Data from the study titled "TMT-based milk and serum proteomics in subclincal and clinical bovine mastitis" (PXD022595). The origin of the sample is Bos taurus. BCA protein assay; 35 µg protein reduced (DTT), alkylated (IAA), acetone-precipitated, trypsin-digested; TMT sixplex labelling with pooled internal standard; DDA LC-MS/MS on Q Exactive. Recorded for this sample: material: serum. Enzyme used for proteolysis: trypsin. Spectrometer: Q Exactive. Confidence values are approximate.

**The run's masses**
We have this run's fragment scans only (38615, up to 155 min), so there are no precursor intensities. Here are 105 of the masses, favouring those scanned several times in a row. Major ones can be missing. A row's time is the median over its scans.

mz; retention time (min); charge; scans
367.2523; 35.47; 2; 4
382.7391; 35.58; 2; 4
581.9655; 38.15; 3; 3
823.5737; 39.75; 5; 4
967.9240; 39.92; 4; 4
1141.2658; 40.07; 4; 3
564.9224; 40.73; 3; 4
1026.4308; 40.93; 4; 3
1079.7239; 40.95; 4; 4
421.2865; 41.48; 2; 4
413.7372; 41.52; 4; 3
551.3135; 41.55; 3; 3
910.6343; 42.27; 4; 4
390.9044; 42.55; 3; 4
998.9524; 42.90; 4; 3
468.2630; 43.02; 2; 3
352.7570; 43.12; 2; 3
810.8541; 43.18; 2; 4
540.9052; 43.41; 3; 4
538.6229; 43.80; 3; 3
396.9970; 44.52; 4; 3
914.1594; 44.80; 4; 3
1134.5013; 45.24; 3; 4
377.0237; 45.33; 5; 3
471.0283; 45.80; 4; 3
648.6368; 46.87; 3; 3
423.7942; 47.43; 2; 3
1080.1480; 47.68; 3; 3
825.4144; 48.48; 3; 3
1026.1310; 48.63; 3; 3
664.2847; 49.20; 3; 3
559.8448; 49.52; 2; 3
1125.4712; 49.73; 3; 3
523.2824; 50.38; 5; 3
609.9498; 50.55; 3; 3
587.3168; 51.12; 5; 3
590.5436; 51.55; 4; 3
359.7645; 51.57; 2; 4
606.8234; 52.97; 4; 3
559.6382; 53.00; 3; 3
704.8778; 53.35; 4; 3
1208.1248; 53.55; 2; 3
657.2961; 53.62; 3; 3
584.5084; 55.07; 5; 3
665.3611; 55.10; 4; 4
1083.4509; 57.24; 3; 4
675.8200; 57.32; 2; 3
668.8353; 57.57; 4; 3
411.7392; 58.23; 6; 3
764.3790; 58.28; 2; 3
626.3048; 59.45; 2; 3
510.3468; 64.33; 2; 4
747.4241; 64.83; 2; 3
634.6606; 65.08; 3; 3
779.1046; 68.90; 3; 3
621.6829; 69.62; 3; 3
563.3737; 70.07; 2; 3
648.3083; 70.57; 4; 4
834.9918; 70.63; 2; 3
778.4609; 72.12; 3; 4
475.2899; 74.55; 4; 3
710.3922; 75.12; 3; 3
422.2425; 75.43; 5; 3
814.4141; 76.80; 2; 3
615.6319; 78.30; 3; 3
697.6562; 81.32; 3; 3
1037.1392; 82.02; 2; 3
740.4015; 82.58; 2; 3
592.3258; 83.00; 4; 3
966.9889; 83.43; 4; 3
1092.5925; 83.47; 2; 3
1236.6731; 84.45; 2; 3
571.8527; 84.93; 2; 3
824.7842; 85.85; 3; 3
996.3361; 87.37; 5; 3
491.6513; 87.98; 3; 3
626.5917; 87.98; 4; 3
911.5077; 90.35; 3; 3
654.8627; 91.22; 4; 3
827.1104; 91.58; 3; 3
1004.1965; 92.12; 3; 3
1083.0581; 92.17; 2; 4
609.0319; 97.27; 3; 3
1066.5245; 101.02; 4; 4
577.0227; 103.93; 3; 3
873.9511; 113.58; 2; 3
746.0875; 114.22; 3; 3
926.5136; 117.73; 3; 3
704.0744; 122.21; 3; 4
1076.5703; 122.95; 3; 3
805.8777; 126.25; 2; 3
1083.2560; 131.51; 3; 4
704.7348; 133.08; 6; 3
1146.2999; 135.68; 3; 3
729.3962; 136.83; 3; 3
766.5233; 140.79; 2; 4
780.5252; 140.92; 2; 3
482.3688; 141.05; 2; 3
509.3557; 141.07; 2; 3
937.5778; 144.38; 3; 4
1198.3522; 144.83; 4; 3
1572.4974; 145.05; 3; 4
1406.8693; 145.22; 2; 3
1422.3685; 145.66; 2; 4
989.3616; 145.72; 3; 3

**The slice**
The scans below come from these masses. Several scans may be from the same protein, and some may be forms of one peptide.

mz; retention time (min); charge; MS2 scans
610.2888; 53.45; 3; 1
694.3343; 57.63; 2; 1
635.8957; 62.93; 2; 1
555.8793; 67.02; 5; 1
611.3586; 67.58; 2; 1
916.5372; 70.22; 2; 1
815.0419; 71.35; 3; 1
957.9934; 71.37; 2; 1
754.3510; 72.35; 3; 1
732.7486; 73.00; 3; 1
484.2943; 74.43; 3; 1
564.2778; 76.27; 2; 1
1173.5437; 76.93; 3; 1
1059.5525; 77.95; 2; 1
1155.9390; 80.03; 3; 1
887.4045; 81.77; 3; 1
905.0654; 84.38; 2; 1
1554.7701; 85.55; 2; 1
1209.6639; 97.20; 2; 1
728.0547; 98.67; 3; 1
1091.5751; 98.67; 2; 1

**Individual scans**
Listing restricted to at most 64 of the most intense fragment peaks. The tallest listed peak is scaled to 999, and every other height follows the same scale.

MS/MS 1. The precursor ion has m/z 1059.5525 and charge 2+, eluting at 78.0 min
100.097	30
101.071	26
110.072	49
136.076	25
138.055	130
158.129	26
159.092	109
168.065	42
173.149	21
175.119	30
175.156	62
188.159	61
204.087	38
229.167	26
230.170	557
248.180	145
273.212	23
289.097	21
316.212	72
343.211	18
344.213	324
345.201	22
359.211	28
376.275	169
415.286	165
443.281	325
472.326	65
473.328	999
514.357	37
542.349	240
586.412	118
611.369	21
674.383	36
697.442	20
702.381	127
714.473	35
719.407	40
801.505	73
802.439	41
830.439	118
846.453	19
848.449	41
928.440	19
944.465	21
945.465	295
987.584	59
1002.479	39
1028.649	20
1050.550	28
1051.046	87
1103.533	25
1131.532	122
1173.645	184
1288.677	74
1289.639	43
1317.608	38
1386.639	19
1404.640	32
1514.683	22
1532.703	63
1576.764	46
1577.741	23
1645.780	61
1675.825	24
Call: (+229.16)-NVVC(+57.02)QN(+0.98)GEWSQLPK(+229.16), 99%
Fragment matches: imm Q 101.071, imm W 159.092, cleaved tag 230.170, internal C(+57.02)Q 289.097, b1 344.213, y1 376.275, a2 415.286, b2 443.281, y2 473.328, a3 514.357, b3 542.349, y3 586.412, a4 674.383, y4-NH3 697.442, b4 702.381, y4 714.473, y5 801.505, a5 802.439, b5 830.439, b6-NH3 928.440, b6 945.465, y6 987.584, b7 1002.479, prec-H2O(2+) 1050.550, prec-NH3(2+) 1051.046, a8 1103.533, b8 1131.532, y8 1173.645, y9 1288.677, b9 1317.608, b10-H2O 1386.639, b10 1404.640, b11-H2O 1514.683, b11 1532.703, y11 1576.764, b12 1645.780, y12 1675.825

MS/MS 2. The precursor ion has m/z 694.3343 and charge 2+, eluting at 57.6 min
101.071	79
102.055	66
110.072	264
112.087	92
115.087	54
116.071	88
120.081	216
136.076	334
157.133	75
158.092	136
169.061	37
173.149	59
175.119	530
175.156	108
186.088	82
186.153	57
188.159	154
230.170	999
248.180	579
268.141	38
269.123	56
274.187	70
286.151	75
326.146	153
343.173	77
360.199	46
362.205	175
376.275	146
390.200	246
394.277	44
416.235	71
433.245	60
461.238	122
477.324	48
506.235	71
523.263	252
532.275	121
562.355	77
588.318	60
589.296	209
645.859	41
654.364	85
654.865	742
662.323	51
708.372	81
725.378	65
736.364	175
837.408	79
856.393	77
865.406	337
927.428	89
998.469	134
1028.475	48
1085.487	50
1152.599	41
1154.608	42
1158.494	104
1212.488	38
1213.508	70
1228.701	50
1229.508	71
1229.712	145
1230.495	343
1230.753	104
Call: (+229.16)-C(+57.02)AAGFEYGQR, 99%
Fragment matches: imm Q 101.071, imm E 102.055, imm R-NH3 112.087, imm F 120.081, imm Y 136.076, y1-NH3 158.092, y1 175.119, cleaved tag 230.170, y2-NH3 286.151, y3-NH3 343.173, y3 360.199, a1 362.205, b1 390.200, a2 433.245, b2 461.238, y4-NH3 506.235, y4 523.263, b3 532.275, b4 589.296, a5 708.372, b5 736.364, a6 837.408, y7 856.393, b6 865.406, y8 927.428, y9 998.469, b7 1028.475, b8 1085.487

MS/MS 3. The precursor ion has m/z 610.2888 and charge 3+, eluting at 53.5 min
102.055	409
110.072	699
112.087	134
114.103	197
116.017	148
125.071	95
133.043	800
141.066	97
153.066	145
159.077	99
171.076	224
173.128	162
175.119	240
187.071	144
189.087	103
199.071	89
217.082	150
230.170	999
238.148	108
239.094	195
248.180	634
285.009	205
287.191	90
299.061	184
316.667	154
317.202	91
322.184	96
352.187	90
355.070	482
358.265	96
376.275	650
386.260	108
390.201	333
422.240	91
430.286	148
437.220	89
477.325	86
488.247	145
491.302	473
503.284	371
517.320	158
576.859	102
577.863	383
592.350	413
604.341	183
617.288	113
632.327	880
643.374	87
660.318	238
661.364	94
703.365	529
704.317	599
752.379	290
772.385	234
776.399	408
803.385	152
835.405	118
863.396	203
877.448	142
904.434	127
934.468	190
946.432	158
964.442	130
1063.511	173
Call: (+229.16)-C(+57.02)LEAC(+57.02)VISEETMR at M+2, 90%
Fragment matches: imm E 102.055, imm R-NH3 112.087, imm C(cam) 133.043, y1 175.119, cleaved tag 230.170, b1 390.201, b2 503.284, b3 632.327, b4 703.365, a5 835.405, b5 863.396

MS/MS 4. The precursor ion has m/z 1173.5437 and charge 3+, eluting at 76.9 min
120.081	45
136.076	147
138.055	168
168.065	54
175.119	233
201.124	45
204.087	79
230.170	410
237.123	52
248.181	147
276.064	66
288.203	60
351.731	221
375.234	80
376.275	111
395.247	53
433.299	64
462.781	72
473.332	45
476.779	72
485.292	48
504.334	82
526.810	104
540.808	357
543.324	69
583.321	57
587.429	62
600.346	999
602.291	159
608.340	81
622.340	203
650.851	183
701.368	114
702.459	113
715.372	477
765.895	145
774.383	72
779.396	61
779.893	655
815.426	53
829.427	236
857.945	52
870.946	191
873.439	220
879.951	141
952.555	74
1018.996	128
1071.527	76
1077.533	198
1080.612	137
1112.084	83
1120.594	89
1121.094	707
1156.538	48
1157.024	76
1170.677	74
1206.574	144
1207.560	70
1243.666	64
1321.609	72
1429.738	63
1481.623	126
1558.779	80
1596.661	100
Call: (+229.16)-K(+229.16)DSYQYGEEVTYDC(+57.02)DEGFGTDGPASIR at M+1, 99%
Fragment matches: imm F 120.081, imm Y 136.076, y1 175.119, internal VT 201.124, cleaved tag 230.170, internal DC(+57.02) 276.064, y2 288.203, b2(2+) 351.731, y3 375.234, b3(2+) 395.247, b4(2+) 476.779, b5(2+) 540.808, y5 543.324, y6-NH3 583.321, b1 587.429, y6 600.346, b6(2+) 622.340, b7(2+) 650.851, b2 702.459, y7 715.372, b9(2+) 779.893, b10(2+) 829.427, b11-H2O(2+) 870.946, y9 873.439, b11(2+) 879.951, b4 952.555, b13(2+) 1018.996, y11 1077.533, b5 1080.612, y12 1206.574, b6 1243.666, y13 1321.609, b8 1429.738, y14 1481.623, b9 1558.779, y15 1596.661

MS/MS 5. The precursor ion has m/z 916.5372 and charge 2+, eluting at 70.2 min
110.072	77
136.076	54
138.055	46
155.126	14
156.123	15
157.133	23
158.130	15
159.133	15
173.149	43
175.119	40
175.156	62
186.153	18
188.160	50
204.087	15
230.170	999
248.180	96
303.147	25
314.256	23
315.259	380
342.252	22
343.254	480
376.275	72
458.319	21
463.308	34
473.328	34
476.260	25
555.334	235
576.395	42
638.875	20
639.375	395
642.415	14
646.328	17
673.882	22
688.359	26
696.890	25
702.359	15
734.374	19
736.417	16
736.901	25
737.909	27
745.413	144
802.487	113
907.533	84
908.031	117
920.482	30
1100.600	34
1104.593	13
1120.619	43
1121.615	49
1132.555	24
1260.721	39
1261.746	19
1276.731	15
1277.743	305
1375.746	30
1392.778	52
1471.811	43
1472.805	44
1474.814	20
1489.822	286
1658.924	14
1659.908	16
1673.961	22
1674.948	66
Call: (+229.16)-IPN(+0.98)GVYRPELSK(+229.16), 99%
Fragment matches: imm Y 136.076, cleaved tag 230.170, a1 315.259, b1 343.254, y1 376.275, y2 463.308, internal GVYR 476.260, b3 555.334, y3 576.395, y9(2+) 639.375, y10(2+) 696.890, y11-NH3(2+) 736.901, y11(2+) 745.413, y5 802.487, prec-H2O(2+) 907.533, prec-NH3(2+) 908.031, y9-NH3 1260.721, y9 1277.743, y10-NH3 1375.746, y10 1392.778, y11-H2O 1471.811, y11-NH3 1472.805, y11 1489.822

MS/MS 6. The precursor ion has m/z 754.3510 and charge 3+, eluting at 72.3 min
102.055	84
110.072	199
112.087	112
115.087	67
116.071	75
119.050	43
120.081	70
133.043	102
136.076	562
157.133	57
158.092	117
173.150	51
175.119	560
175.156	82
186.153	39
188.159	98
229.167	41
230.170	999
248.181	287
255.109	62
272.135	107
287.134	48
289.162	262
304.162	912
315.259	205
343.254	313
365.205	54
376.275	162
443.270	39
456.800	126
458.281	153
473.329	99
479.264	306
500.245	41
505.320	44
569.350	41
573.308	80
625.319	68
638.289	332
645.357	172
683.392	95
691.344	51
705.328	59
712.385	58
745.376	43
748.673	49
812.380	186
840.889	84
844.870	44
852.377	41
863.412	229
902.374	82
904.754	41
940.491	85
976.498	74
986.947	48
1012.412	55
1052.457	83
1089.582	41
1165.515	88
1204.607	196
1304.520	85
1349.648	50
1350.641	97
Call: (+229.16)-LN(+0.98)DRLDYEC(+57.02)VDGYENR, 99%
Fragment matches: imm E 102.055, imm R-NH3 112.087, imm C(cam) 133.043, imm Y 136.076, y1-NH3 158.092, y1 175.119, cleaved tag 230.170, y2-NH3 272.135, y2 289.162, a1 315.259, b1 343.254, b4(2+) 365.205, b2 458.281, b6(2+) 479.264, internal N(+0.98)DRL 500.245, b3 573.308, b8(2+) 625.319, y5 638.289, b9(2+) 705.328, b4-NH3 712.385, prec-NH3(3+) 748.673, b11(2+) 812.380, b12(2+) 840.889, y13(2+) 844.870, y7 852.377, b6-NH3 940.491, b14(2+) 986.947, y8 1012.412, y10 1304.520

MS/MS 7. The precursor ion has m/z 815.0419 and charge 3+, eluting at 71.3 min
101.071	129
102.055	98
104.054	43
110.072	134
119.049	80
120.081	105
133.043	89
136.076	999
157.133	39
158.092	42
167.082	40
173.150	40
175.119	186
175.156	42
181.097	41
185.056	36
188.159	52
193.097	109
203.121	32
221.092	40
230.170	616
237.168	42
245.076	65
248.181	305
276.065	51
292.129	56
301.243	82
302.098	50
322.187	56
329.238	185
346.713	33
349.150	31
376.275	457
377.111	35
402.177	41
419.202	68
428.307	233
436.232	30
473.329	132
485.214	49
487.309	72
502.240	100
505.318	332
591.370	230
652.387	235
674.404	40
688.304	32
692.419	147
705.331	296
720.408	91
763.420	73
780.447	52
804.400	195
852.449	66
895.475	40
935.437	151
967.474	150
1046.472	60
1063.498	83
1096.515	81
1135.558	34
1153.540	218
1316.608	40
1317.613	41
Call: (+229.16)-VVYTC(+57.02)DEGYQM(+15.99)VGEMNFR, 75% / (+229.16)-VVYTC(+57.02)DEGYQMVGEM(+15.99)NFR, 15%
Same sequence; the site is what is uncertain.
Fragment matches, taking the likeliest candidate: imm Q 101.071, imm E 102.055, imm M 104.054, imm F 120.081, imm C(cam) 133.043, imm Y 136.076, y1-NH3 158.092, y1 175.119, cleaved tag 230.170, a1 301.243, internal DEG 302.098, y2 322.187, b1 329.238, internal GYQ 349.150, internal TC(+57.02)D 377.111, y3-NH3 419.202, b2 428.307, y3 436.232, b3 591.370, b4-H2O 674.404, b4 692.419, b5 852.449, y8-CH4SO 935.437, b6 967.474, y9-CH4SO 1063.498, b7 1096.515, b8 1153.540, b9 1316.608, b9 iso1 1317.613

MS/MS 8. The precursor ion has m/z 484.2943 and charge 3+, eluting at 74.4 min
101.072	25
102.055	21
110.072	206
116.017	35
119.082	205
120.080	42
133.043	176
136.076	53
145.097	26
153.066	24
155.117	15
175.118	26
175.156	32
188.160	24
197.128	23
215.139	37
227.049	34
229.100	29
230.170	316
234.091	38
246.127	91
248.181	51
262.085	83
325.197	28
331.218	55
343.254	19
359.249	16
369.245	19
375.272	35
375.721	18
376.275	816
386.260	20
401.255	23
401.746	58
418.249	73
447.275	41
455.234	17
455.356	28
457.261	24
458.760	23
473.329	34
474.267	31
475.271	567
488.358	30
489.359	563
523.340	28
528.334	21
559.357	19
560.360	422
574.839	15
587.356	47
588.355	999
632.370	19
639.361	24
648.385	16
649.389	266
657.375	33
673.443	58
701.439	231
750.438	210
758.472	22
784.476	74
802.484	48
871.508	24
Call: (+229.16)-TSGLITC(+57.02)LK(+229.16), 99%
Fragment matches: imm C(cam) 133.043, internal IT-H2O 197.128, internal IT 215.139, cleaved tag 230.170, internal TC(+57.02)-CO 234.091, internal TC(+57.02) 262.085, y3(2+) 325.197, b1 331.218, y1-NH3 359.249, y4(2+) 375.721, y1 376.275, b2 418.249, a3 447.275, b3-H2O 457.261, b3 475.271, y2 489.359, a4 560.360, b4 588.355, y3-NH3 632.370, y3 649.389, a5 673.443, b5 701.439, y4 750.438, b6-H2O 784.476, b6 802.484

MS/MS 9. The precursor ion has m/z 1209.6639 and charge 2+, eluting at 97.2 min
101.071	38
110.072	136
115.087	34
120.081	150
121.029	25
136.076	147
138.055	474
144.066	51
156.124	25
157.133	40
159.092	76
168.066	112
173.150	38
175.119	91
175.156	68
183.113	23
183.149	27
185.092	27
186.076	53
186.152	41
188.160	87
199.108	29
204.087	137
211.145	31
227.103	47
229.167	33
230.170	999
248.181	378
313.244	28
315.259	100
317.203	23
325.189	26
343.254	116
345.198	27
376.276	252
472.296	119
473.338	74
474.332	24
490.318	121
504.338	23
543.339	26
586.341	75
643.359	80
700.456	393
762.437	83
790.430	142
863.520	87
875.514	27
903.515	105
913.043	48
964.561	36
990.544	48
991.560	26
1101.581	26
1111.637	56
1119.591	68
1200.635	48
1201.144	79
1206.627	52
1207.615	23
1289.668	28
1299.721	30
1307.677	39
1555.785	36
Call: (+229.16)-IENGFLSESTFTYPLNK(+229.16), 90%
Fragment matches: imm F 120.081, imm Y 136.076, internal PL-CO 183.149, internal PL 211.145, cleaved tag 230.170, a1 315.259, internal PLN 325.189, b1 343.254, y1 376.276, b2 472.296, y2 490.318, b3 586.341, b4 643.359, y4 700.456, a5 762.437, b5 790.430, y5 863.520, a6 875.514, b6 903.515, y6 964.561, b7 990.544, b8-H2O 1101.581, y7 1111.637, b8 1119.591, prec-H2O(2+) 1200.635, prec-NH3(2+) 1201.144, b9 1206.627, b10-H2O 1289.668, y9 1299.721, b10 1307.677, b12 1555.785

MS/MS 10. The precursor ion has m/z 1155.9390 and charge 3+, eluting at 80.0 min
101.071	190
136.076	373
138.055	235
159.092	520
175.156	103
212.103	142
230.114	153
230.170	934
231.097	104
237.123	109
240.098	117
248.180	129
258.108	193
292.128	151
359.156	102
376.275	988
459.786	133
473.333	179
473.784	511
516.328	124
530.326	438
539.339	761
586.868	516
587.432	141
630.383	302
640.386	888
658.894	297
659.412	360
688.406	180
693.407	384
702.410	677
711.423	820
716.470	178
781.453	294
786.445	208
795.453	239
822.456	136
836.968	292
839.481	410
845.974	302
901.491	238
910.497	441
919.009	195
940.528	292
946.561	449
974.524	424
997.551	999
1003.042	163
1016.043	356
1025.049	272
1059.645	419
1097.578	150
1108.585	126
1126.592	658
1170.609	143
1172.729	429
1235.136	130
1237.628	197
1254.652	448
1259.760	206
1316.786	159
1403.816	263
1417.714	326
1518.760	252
Call: (+229.16)-K(+229.16)ETEILSGSWTEQTYQEGTQATYK(+229.16), 99%
Fragment matches: imm Q 101.071, imm Y 136.076, imm W 159.092, internal QT-H2O 212.103, internal QT 230.114, cleaved tag 230.170, internal ET 231.097, internal EQ-H2O 240.098, internal EQ 258.108, internal YQ 292.128, internal TEQ 359.156, y1 376.275, b4(2+) 473.784, b5(2+) 530.326, y2 539.339, b6(2+) 586.868, b1 587.432, b7(2+) 630.383, y3 640.386, b8(2+) 658.894, y4-H2O 693.407, b9(2+) 702.410, y4 711.423, b2 716.470, b10-H2O(2+) 786.445, b10(2+) 795.453, y5-NH3 822.456, b11-H2O(2+) 836.968, y5 839.481, b11(2+) 845.974, b12-H2O(2+) 901.491, b12(2+) 910.497, y6 940.528, b4 946.561, b13(2+) 974.524, y7 997.551, b14-H2O(2+) 1016.043, b14(2+) 1025.049, b5 1059.645, b15-H2O(2+) 1097.578, y8-H2O 1108.585, y8 1126.592, b16(2+) 1170.609, b6 1172.729, b17(2+) 1235.136, y9-NH3 1237.628, y9 1254.652, b7 1259.760, b8 1316.786, b9 1403.816, y10 1417.714, y11 1518.760

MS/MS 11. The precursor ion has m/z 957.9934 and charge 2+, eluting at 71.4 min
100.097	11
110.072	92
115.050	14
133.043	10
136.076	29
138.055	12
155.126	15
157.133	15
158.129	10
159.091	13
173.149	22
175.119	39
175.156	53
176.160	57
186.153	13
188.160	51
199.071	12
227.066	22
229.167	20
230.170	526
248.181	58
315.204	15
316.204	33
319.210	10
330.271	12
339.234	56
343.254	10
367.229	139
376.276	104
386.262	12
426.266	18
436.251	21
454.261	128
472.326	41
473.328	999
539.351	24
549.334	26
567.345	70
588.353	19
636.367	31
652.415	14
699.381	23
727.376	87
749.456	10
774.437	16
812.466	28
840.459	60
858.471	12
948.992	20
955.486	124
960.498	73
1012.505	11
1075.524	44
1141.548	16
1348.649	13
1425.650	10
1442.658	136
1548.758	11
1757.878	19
Call: (+229.16)-HSIC(+57.02)IN(+0.98)GEWDPK(+229.16), 99%
Fragment matches: imm H 110.072, imm C(cam) 133.043, imm W 159.091, cleaved tag 230.170, a1 339.234, b1 367.229, y1 376.276, a2 426.266, b2-H2O 436.251, b2 454.261, y2 473.328, a3 539.351, b3-H2O 549.334, b3 567.345, y3 588.353, a4 699.381, b4 727.376, y4 774.437, a5 812.466, b5 840.459, prec-H2O(2+) 948.992, b6 955.486, y6 960.498, b7 1012.505, y7 1075.524, b8 1141.548, y9 1348.649, b10 1442.658, y11 1548.758

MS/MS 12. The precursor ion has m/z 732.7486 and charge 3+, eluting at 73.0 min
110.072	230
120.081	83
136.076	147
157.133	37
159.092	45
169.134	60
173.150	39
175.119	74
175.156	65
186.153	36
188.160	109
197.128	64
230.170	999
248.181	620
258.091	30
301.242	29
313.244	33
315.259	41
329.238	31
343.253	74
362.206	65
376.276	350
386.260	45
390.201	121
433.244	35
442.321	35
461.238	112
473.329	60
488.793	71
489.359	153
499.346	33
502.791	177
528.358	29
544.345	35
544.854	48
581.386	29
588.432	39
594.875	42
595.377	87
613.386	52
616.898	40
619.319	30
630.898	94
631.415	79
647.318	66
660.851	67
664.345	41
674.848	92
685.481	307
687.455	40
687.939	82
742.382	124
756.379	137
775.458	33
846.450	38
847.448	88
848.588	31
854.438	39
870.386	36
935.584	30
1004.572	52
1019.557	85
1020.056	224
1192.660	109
Call: (+229.16)-C(+57.02)AWK(+229.16)PC(+57.02)SYPVIK(+229.16), 99%
Fragment matches: imm Y 136.076, imm W 159.092, cleaved tag 230.170, a1 362.206, y1 376.276, b1 390.201, a2 433.244, b2 461.238, y2 489.359, b4(2+) 502.791, y3 588.432, a3 619.319, b3 647.318, b7(2+) 674.848, y4 685.481, b8(2+) 756.379, y9(2+) 775.458, b10(2+) 854.438, y6 935.584, b4 1004.572, y8 1192.660

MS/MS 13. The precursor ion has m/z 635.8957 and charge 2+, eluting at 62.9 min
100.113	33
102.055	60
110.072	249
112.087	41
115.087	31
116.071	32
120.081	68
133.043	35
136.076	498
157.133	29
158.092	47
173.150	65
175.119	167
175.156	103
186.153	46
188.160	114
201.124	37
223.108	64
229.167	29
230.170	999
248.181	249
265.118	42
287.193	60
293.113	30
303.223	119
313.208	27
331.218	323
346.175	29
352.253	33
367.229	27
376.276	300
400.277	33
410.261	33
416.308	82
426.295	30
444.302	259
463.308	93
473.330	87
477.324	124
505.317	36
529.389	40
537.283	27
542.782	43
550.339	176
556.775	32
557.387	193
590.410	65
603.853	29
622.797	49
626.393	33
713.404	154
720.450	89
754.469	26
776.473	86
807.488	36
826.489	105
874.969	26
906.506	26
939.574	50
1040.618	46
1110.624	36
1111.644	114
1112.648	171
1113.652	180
Call: (+229.16)-TLLVADPRR at M+1, 90% / (+229.16)-TLLVAPDRR at M+1, 5%
These differ by one swap of neighbours.
Fragment matches, taking the likeliest candidate: imm R-NH3 112.087, y1-NH3 158.092, y1 175.119, cleaved tag 230.170, a1 303.223, y2-H2O 313.208, b1 331.218, y3-H2O 410.261, a2 416.308, b2-H2O 426.295, b2 444.302, a3 529.389, b3 557.387, prec-H2O(2+) 626.393, y6 713.404, y7 826.489, b7 939.574

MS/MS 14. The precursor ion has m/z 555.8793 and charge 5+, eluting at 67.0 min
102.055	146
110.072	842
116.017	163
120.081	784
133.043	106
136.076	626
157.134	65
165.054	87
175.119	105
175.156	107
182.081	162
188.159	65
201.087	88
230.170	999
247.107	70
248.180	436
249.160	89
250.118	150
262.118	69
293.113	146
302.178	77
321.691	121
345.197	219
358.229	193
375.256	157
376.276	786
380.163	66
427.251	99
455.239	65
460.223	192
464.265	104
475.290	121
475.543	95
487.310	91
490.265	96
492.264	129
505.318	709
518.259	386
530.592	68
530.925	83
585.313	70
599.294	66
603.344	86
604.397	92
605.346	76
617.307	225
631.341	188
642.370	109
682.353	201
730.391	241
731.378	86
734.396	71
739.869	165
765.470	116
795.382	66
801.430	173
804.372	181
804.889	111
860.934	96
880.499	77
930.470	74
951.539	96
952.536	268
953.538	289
Call: (+229.16)-QC(+57.02)IFNYLEN(+0.98)GHNQHREEK(+229.16), 98%
Fragment matches: imm E 102.055, imm H 110.072, imm F 120.081, imm C(cam) 133.043, imm Y 136.076, cleaved tag 230.170, internal FN 262.118, b1 358.229, y1 376.276, y9(3+) 455.239, y5(2+) 464.265, y2-H2O 487.310, a2 490.265, y2 505.318, b2 518.259, y7(2+) 585.313, a3 603.344, b3 631.341, y9(2+) 682.353, y10(2+) 739.869, y11-H2O(2+) 795.382, y12(2+) 860.934

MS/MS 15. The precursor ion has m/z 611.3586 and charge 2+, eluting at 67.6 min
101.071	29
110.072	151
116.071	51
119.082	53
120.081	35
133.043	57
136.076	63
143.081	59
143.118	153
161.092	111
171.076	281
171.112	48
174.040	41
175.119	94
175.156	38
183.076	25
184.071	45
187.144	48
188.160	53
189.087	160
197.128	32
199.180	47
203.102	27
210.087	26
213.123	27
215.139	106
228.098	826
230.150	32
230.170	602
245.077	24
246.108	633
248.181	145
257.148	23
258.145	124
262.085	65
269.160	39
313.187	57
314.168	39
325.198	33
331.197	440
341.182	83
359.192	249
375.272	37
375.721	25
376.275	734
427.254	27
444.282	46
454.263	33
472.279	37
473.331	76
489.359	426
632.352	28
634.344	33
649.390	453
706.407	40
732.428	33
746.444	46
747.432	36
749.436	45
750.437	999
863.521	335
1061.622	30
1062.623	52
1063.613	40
Against scan 8, this peptide measures about 229.16 Da lighter. Recurring here: scan 8's y1, y2, y3, y4 and y4(2+). Moved by the same mass: that scan's b2 to 189.087, b3 to 246.108, b4 to 359.192, b5 to 472.279.
Call: TSGLITC(+57.02)LK(+229.16), 99%
Fragment matches: imm C(cam) 133.043, internal GL-CO 143.118, a2 161.092, b2-H2O 171.076, internal GL 171.112, internal IT-CO 187.144, b2 189.087, internal IT-H2O 197.128, internal IT 215.139, b3-H2O 228.098, cleaved tag 230.170, b3 246.108, internal SGL 258.145, internal TC(+57.02) 262.085, a4 331.197, b4-H2O 341.182, b4 359.192, y4(2+) 375.721, y1 376.275, a5 444.282, b5-H2O 454.263, b5 472.279, y2 489.359, y3 649.390, y4-H2O 732.428, y4 750.437, y5 863.521

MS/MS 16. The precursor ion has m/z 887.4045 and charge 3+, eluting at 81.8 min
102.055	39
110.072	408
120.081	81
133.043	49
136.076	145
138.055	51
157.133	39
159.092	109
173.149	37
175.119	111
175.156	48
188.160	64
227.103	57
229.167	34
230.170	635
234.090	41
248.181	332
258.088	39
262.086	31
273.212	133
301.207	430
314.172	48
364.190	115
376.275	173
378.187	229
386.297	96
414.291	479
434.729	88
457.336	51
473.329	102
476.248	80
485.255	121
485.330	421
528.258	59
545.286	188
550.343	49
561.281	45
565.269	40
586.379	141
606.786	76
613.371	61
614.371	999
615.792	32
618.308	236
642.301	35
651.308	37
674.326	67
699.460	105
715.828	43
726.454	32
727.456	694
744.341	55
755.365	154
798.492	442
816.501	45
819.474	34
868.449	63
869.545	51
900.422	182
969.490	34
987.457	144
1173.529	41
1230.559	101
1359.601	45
Call: (+229.16)-SWDHLTC(+57.02)TAEGWSPEEPC(+57.02)LR, 99%
Fragment matches: imm E 102.055, imm H 110.072, imm C(cam) 133.043, imm W 159.092, y1 175.119, cleaved tag 230.170, b4(2+) 378.187, b5(2+) 434.729, b6-H2O(2+) 476.248, b6(2+) 485.255, y4-NH3 528.258, y4 545.286, b7(2+) 565.269, b8-H2O(2+) 606.786, b8(2+) 615.792, b3 618.308, b9-H2O(2+) 642.301, b9(2+) 651.308, y5 674.326, b10(2+) 715.828, b11(2+) 744.341, b4 755.365, b5 868.449, y7 900.422, b6 969.490, y8 987.457, y9 1173.529, y11 1359.601

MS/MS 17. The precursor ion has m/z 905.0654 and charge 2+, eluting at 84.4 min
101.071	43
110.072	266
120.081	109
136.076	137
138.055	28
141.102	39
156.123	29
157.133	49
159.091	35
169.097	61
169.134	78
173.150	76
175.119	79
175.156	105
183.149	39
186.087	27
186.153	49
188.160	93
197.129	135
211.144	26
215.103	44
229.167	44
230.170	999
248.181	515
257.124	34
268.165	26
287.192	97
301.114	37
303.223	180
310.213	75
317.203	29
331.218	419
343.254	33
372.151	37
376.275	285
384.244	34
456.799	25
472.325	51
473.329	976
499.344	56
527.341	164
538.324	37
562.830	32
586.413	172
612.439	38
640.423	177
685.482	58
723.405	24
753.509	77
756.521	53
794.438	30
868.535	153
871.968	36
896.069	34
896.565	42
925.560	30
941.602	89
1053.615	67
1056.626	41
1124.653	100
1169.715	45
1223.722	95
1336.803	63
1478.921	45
Call: (+229.16)-TPVILN(+0.98)GQAVLPK(+229.16), 99%
Fragment matches: imm Q 101.071, internal PV-CO 169.134, internal LP-CO 183.149, internal GQ 186.087, internal PV 197.129, internal LP 211.144, cleaved tag 230.170, internal GQA 257.124, internal N(+0.98)GQ 301.114, a1 303.223, internal PVI 310.213, b1 331.218, internal N(+0.98)GQA 372.151, y1 376.275, y2 473.329, a3 499.344, b3 527.341, internal PVILN(+0.98) 538.324, y3 586.413, b4 640.423, y4 685.482, b5 753.509, y5 756.521, b6 868.535, prec-H2O(2+) 896.069, prec-H2O(2+) iso1 896.565, b7 925.560, y7 941.602, b8 1053.615, y8 1056.626, b9 1124.653, y9 1169.715, b10 1223.722, b11 1336.803, y12 1478.921

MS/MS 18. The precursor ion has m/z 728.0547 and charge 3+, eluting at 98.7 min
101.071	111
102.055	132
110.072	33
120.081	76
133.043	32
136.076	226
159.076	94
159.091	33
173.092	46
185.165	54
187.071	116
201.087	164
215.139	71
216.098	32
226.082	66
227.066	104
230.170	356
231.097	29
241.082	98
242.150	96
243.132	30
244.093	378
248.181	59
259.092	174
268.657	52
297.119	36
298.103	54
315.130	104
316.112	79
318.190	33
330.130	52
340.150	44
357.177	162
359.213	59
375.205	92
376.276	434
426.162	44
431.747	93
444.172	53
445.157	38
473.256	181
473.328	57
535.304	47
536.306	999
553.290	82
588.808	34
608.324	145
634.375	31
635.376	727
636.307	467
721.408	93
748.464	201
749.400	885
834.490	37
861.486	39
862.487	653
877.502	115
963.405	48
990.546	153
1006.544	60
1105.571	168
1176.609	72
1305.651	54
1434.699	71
Call: (+229.16)-ENYLIQDAEEIVC(+57.02)K(+229.16), 99%
Fragment matches: imm Q 101.071, imm E 102.055, imm C(cam) 133.043, imm Y 136.076, internal DA-CO 159.076, internal AE-CO 173.092, internal DA 187.071, internal AE 201.087, internal EI-CO 215.139, internal QD-CO 216.098, cleaved tag 230.170, internal EE-CO 231.097, internal EE-H2O 241.082, internal IQ 242.150, internal EI 243.132, internal QD 244.093, internal EE 259.092, y2(2+) 268.657, internal DAE-H2O 298.103, internal QDA 315.130, internal DAE 316.112, y3(2+) 318.190, internal AEE 330.130, internal IQD 357.177, b1 359.213, y1 376.276, internal QDAE 444.172, internal DAEE 445.157, b2 473.256, y2 536.306, a3 608.324, y3 635.376, a4 721.408, y4 748.464, b4 749.400, a5 834.490, b5 862.487, y5 877.502, b6 990.546, y6 1006.544, b7 1105.571, b8 1176.609, b9 1305.651, b10 1434.699

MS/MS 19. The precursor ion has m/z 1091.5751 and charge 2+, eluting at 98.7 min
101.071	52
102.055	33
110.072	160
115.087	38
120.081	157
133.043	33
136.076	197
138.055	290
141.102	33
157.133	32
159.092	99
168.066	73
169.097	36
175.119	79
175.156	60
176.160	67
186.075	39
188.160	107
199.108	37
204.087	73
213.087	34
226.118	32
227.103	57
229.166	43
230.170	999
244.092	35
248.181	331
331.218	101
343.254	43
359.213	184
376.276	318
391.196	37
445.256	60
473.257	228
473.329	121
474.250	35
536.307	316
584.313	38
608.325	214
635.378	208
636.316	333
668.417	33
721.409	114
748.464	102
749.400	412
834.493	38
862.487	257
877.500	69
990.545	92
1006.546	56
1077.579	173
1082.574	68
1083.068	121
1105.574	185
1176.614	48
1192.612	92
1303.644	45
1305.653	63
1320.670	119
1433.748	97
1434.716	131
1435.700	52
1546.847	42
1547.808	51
Same neutral mass as scan 18, in a different charge state and at about the same time. Shared peaks include that scan's b9, b10, y1, y2, y3, y4, y5 and y6.
Call: (+229.16)-ENYLIQDAEEIVC(+57.02)K(+229.16), 99%
Fragment matches: imm Q 101.071, imm E 102.055, imm C(cam) 133.043, imm Y 136.076, cleaved tag 230.170, internal QD 244.092, a1 331.218, b1 359.213, y1 376.276, internal NYL 391.196, a2 445.256, b2 473.257, y2 536.307, a3 608.325, y3 635.378, b3 636.316, a4 721.409, y4 748.464, b4 749.400, a5 834.493, b5 862.487, y5 877.500, b6 990.545, y6 1006.546, y7 1077.579, prec-H2O(2+) 1082.574, prec-NH3(2+) 1083.068, b7 1105.574, b8 1176.614, y8 1192.612, y9-NH3 1303.644, b9 1305.653, y9 1320.670, y10 1433.748, b10 1434.716, y11 1546.847

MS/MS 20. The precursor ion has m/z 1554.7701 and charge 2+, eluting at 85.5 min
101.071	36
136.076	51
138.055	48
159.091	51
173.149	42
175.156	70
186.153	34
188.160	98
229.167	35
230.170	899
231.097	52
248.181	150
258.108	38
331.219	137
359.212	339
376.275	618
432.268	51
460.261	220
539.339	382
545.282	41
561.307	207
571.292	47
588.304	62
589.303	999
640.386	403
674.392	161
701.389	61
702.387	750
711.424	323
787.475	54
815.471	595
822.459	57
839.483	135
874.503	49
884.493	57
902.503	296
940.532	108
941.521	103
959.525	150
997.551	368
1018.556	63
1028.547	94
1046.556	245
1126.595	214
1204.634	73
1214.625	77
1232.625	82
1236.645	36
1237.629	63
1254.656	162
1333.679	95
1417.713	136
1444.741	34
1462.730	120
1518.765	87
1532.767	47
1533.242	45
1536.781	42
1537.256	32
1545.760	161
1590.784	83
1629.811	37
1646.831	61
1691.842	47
Against scan 10, the neutral mass is about 357.27 Da lighter. Recurring here: that scan's y4, y5, y6, y7, y8, y9, y10 and y11. Moved by the same mass: that scan's b4 to 589.303 (b3 here), b5 to 702.387 (b4 here), b6 to 815.471 (b5 here), b7 to 902.503 (b6 here), b8 to 959.525 (b7 here).
Call: (+229.16)-ETEILSGSWTEQTYQEGTQATYK(+229.16), 99%
Fragment matches: imm Q 101.071, imm Y 136.076, imm W 159.091, cleaved tag 230.170, internal TE 231.097, internal EQ 258.108, a1 331.219, b1 359.212, y1 376.275, a2 432.268, b2 460.261, y2 539.339, a3 561.307, b3-H2O 571.292, b3 589.303, y3 640.386, a4 674.392, b4 702.387, y4 711.424, a5 787.475, b5 815.471, y5-NH3 822.459, y5 839.483, a6 874.503, b6-H2O 884.493, b6 902.503, y6 940.532, b7-H2O 941.521, b7 959.525, y7 997.551, a8 1018.556, b8-H2O 1028.547, b8 1046.556, y8 1126.595, a9 1204.634, b9-H2O 1214.625, b9 1232.625, y9-H2O 1236.645, y9-NH3 1237.629, y9 1254.656, b10 1333.679, y10 1417.713, b11 1462.730, y11 1518.765, prec-H2O(2+) 1545.760, b12 1590.784, y12 1646.831, b13 1691.842

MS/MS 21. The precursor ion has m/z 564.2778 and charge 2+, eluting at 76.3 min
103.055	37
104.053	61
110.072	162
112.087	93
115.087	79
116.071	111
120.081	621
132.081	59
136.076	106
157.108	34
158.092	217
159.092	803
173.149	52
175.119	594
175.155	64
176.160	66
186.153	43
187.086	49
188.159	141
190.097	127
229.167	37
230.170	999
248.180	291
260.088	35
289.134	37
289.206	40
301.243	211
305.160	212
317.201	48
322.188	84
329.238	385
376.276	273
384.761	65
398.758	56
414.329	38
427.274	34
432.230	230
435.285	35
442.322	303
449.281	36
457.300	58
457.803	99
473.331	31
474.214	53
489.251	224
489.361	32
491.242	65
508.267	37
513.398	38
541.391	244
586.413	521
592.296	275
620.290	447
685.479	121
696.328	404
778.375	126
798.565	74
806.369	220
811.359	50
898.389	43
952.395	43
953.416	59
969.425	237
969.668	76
Call: (+229.16)-SDGMWFR, 99%
Fragment matches: imm M 104.053, imm R-NH3 112.087, imm F 120.081, y1-H2O 157.108, y1-NH3 158.092, imm W 159.092, y1 175.119, cleaved tag 230.170, a1 289.206, y2-NH3 305.160, b1 317.201, y2 322.188, b2 432.230, b3 489.251, y3-NH3 491.242, y3 508.267, a4 592.296, b4 620.290, y5 696.328, a5 778.375, b5 806.369, y6 811.359

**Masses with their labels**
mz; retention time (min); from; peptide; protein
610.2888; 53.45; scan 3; (+229.16)-C(+57.02)LEAC(+57.02)VISEETMR at M+2; CFH
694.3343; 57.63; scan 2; (+229.16)-C(+57.02)AAGFEYGQR; CFH
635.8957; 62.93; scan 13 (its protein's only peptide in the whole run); (+229.16)-TLLVADPRR at M+1; RPS16 (rests on one peptide)
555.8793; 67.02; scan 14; (+229.16)-QC(+57.02)IFNYLEN(+0.98)GHNQHREEK(+229.16); a variant or close relative of CFH
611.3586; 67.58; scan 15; TSGLITC(+57.02)LK(+229.16); CFH
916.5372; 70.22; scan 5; (+229.16)-IPN(+0.98)GVYRPELSK(+229.16); CFH
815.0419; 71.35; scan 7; (+229.16)-VVYTC(+57.02)DEGYQM(+15.99)VGEMNFR (site uncertain); CFH
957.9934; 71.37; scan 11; (+229.16)-HSIC(+57.02)IN(+0.98)GEWDPK(+229.16); CFH
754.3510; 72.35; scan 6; (+229.16)-LN(+0.98)DRLDYEC(+57.02)VDGYENR; CFH
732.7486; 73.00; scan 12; (+229.16)-C(+57.02)AWK(+229.16)PC(+57.02)SYPVIK(+229.16); CFH
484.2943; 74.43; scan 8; (+229.16)-TSGLITC(+57.02)LK(+229.16); CFH
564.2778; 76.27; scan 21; (+229.16)-SDGMWFR; a variant or close relative of CFH
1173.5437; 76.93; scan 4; (+229.16)-K(+229.16)DSYQYGEEVTYDC(+57.02)DEGFGTDGPASIR at M+1; a variant or close relative of CFH
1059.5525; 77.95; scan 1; (+229.16)-NVVC(+57.02)QN(+0.98)GEWSQLPK(+229.16); a variant or close relative of CFH
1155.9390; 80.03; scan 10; (+229.16)-K(+229.16)ETEILSGSWTEQTYQEGTQATYK(+229.16); CFH
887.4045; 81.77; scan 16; (+229.16)-SWDHLTC(+57.02)TAEGWSPEEPC(+57.02)LR; CFH
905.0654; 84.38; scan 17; (+229.16)-TPVILN(+0.98)GQAVLPK(+229.16); CFH
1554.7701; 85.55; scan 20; (+229.16)-ETEILSGSWTEQTYQEGTQATYK(+229.16); CFH
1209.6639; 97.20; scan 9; (+229.16)-IENGFLSESTFTYPLNK(+229.16); CFH
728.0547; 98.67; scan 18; (+229.16)-ENYLIQDAEEIVC(+57.02)K(+229.16); CFH
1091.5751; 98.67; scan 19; (+229.16)-ENYLIQDAEEIVC(+57.02)K(+229.16); CFH

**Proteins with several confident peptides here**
- Scans 1, 2, 3, 4, 5, 6, 7, 8, 9, 10, 11, 12, 14, 15, 16, 17, 18, 19, 20 and 21: 18 peptides of Complement factor H (CFH, Q28085) or of its close relatives.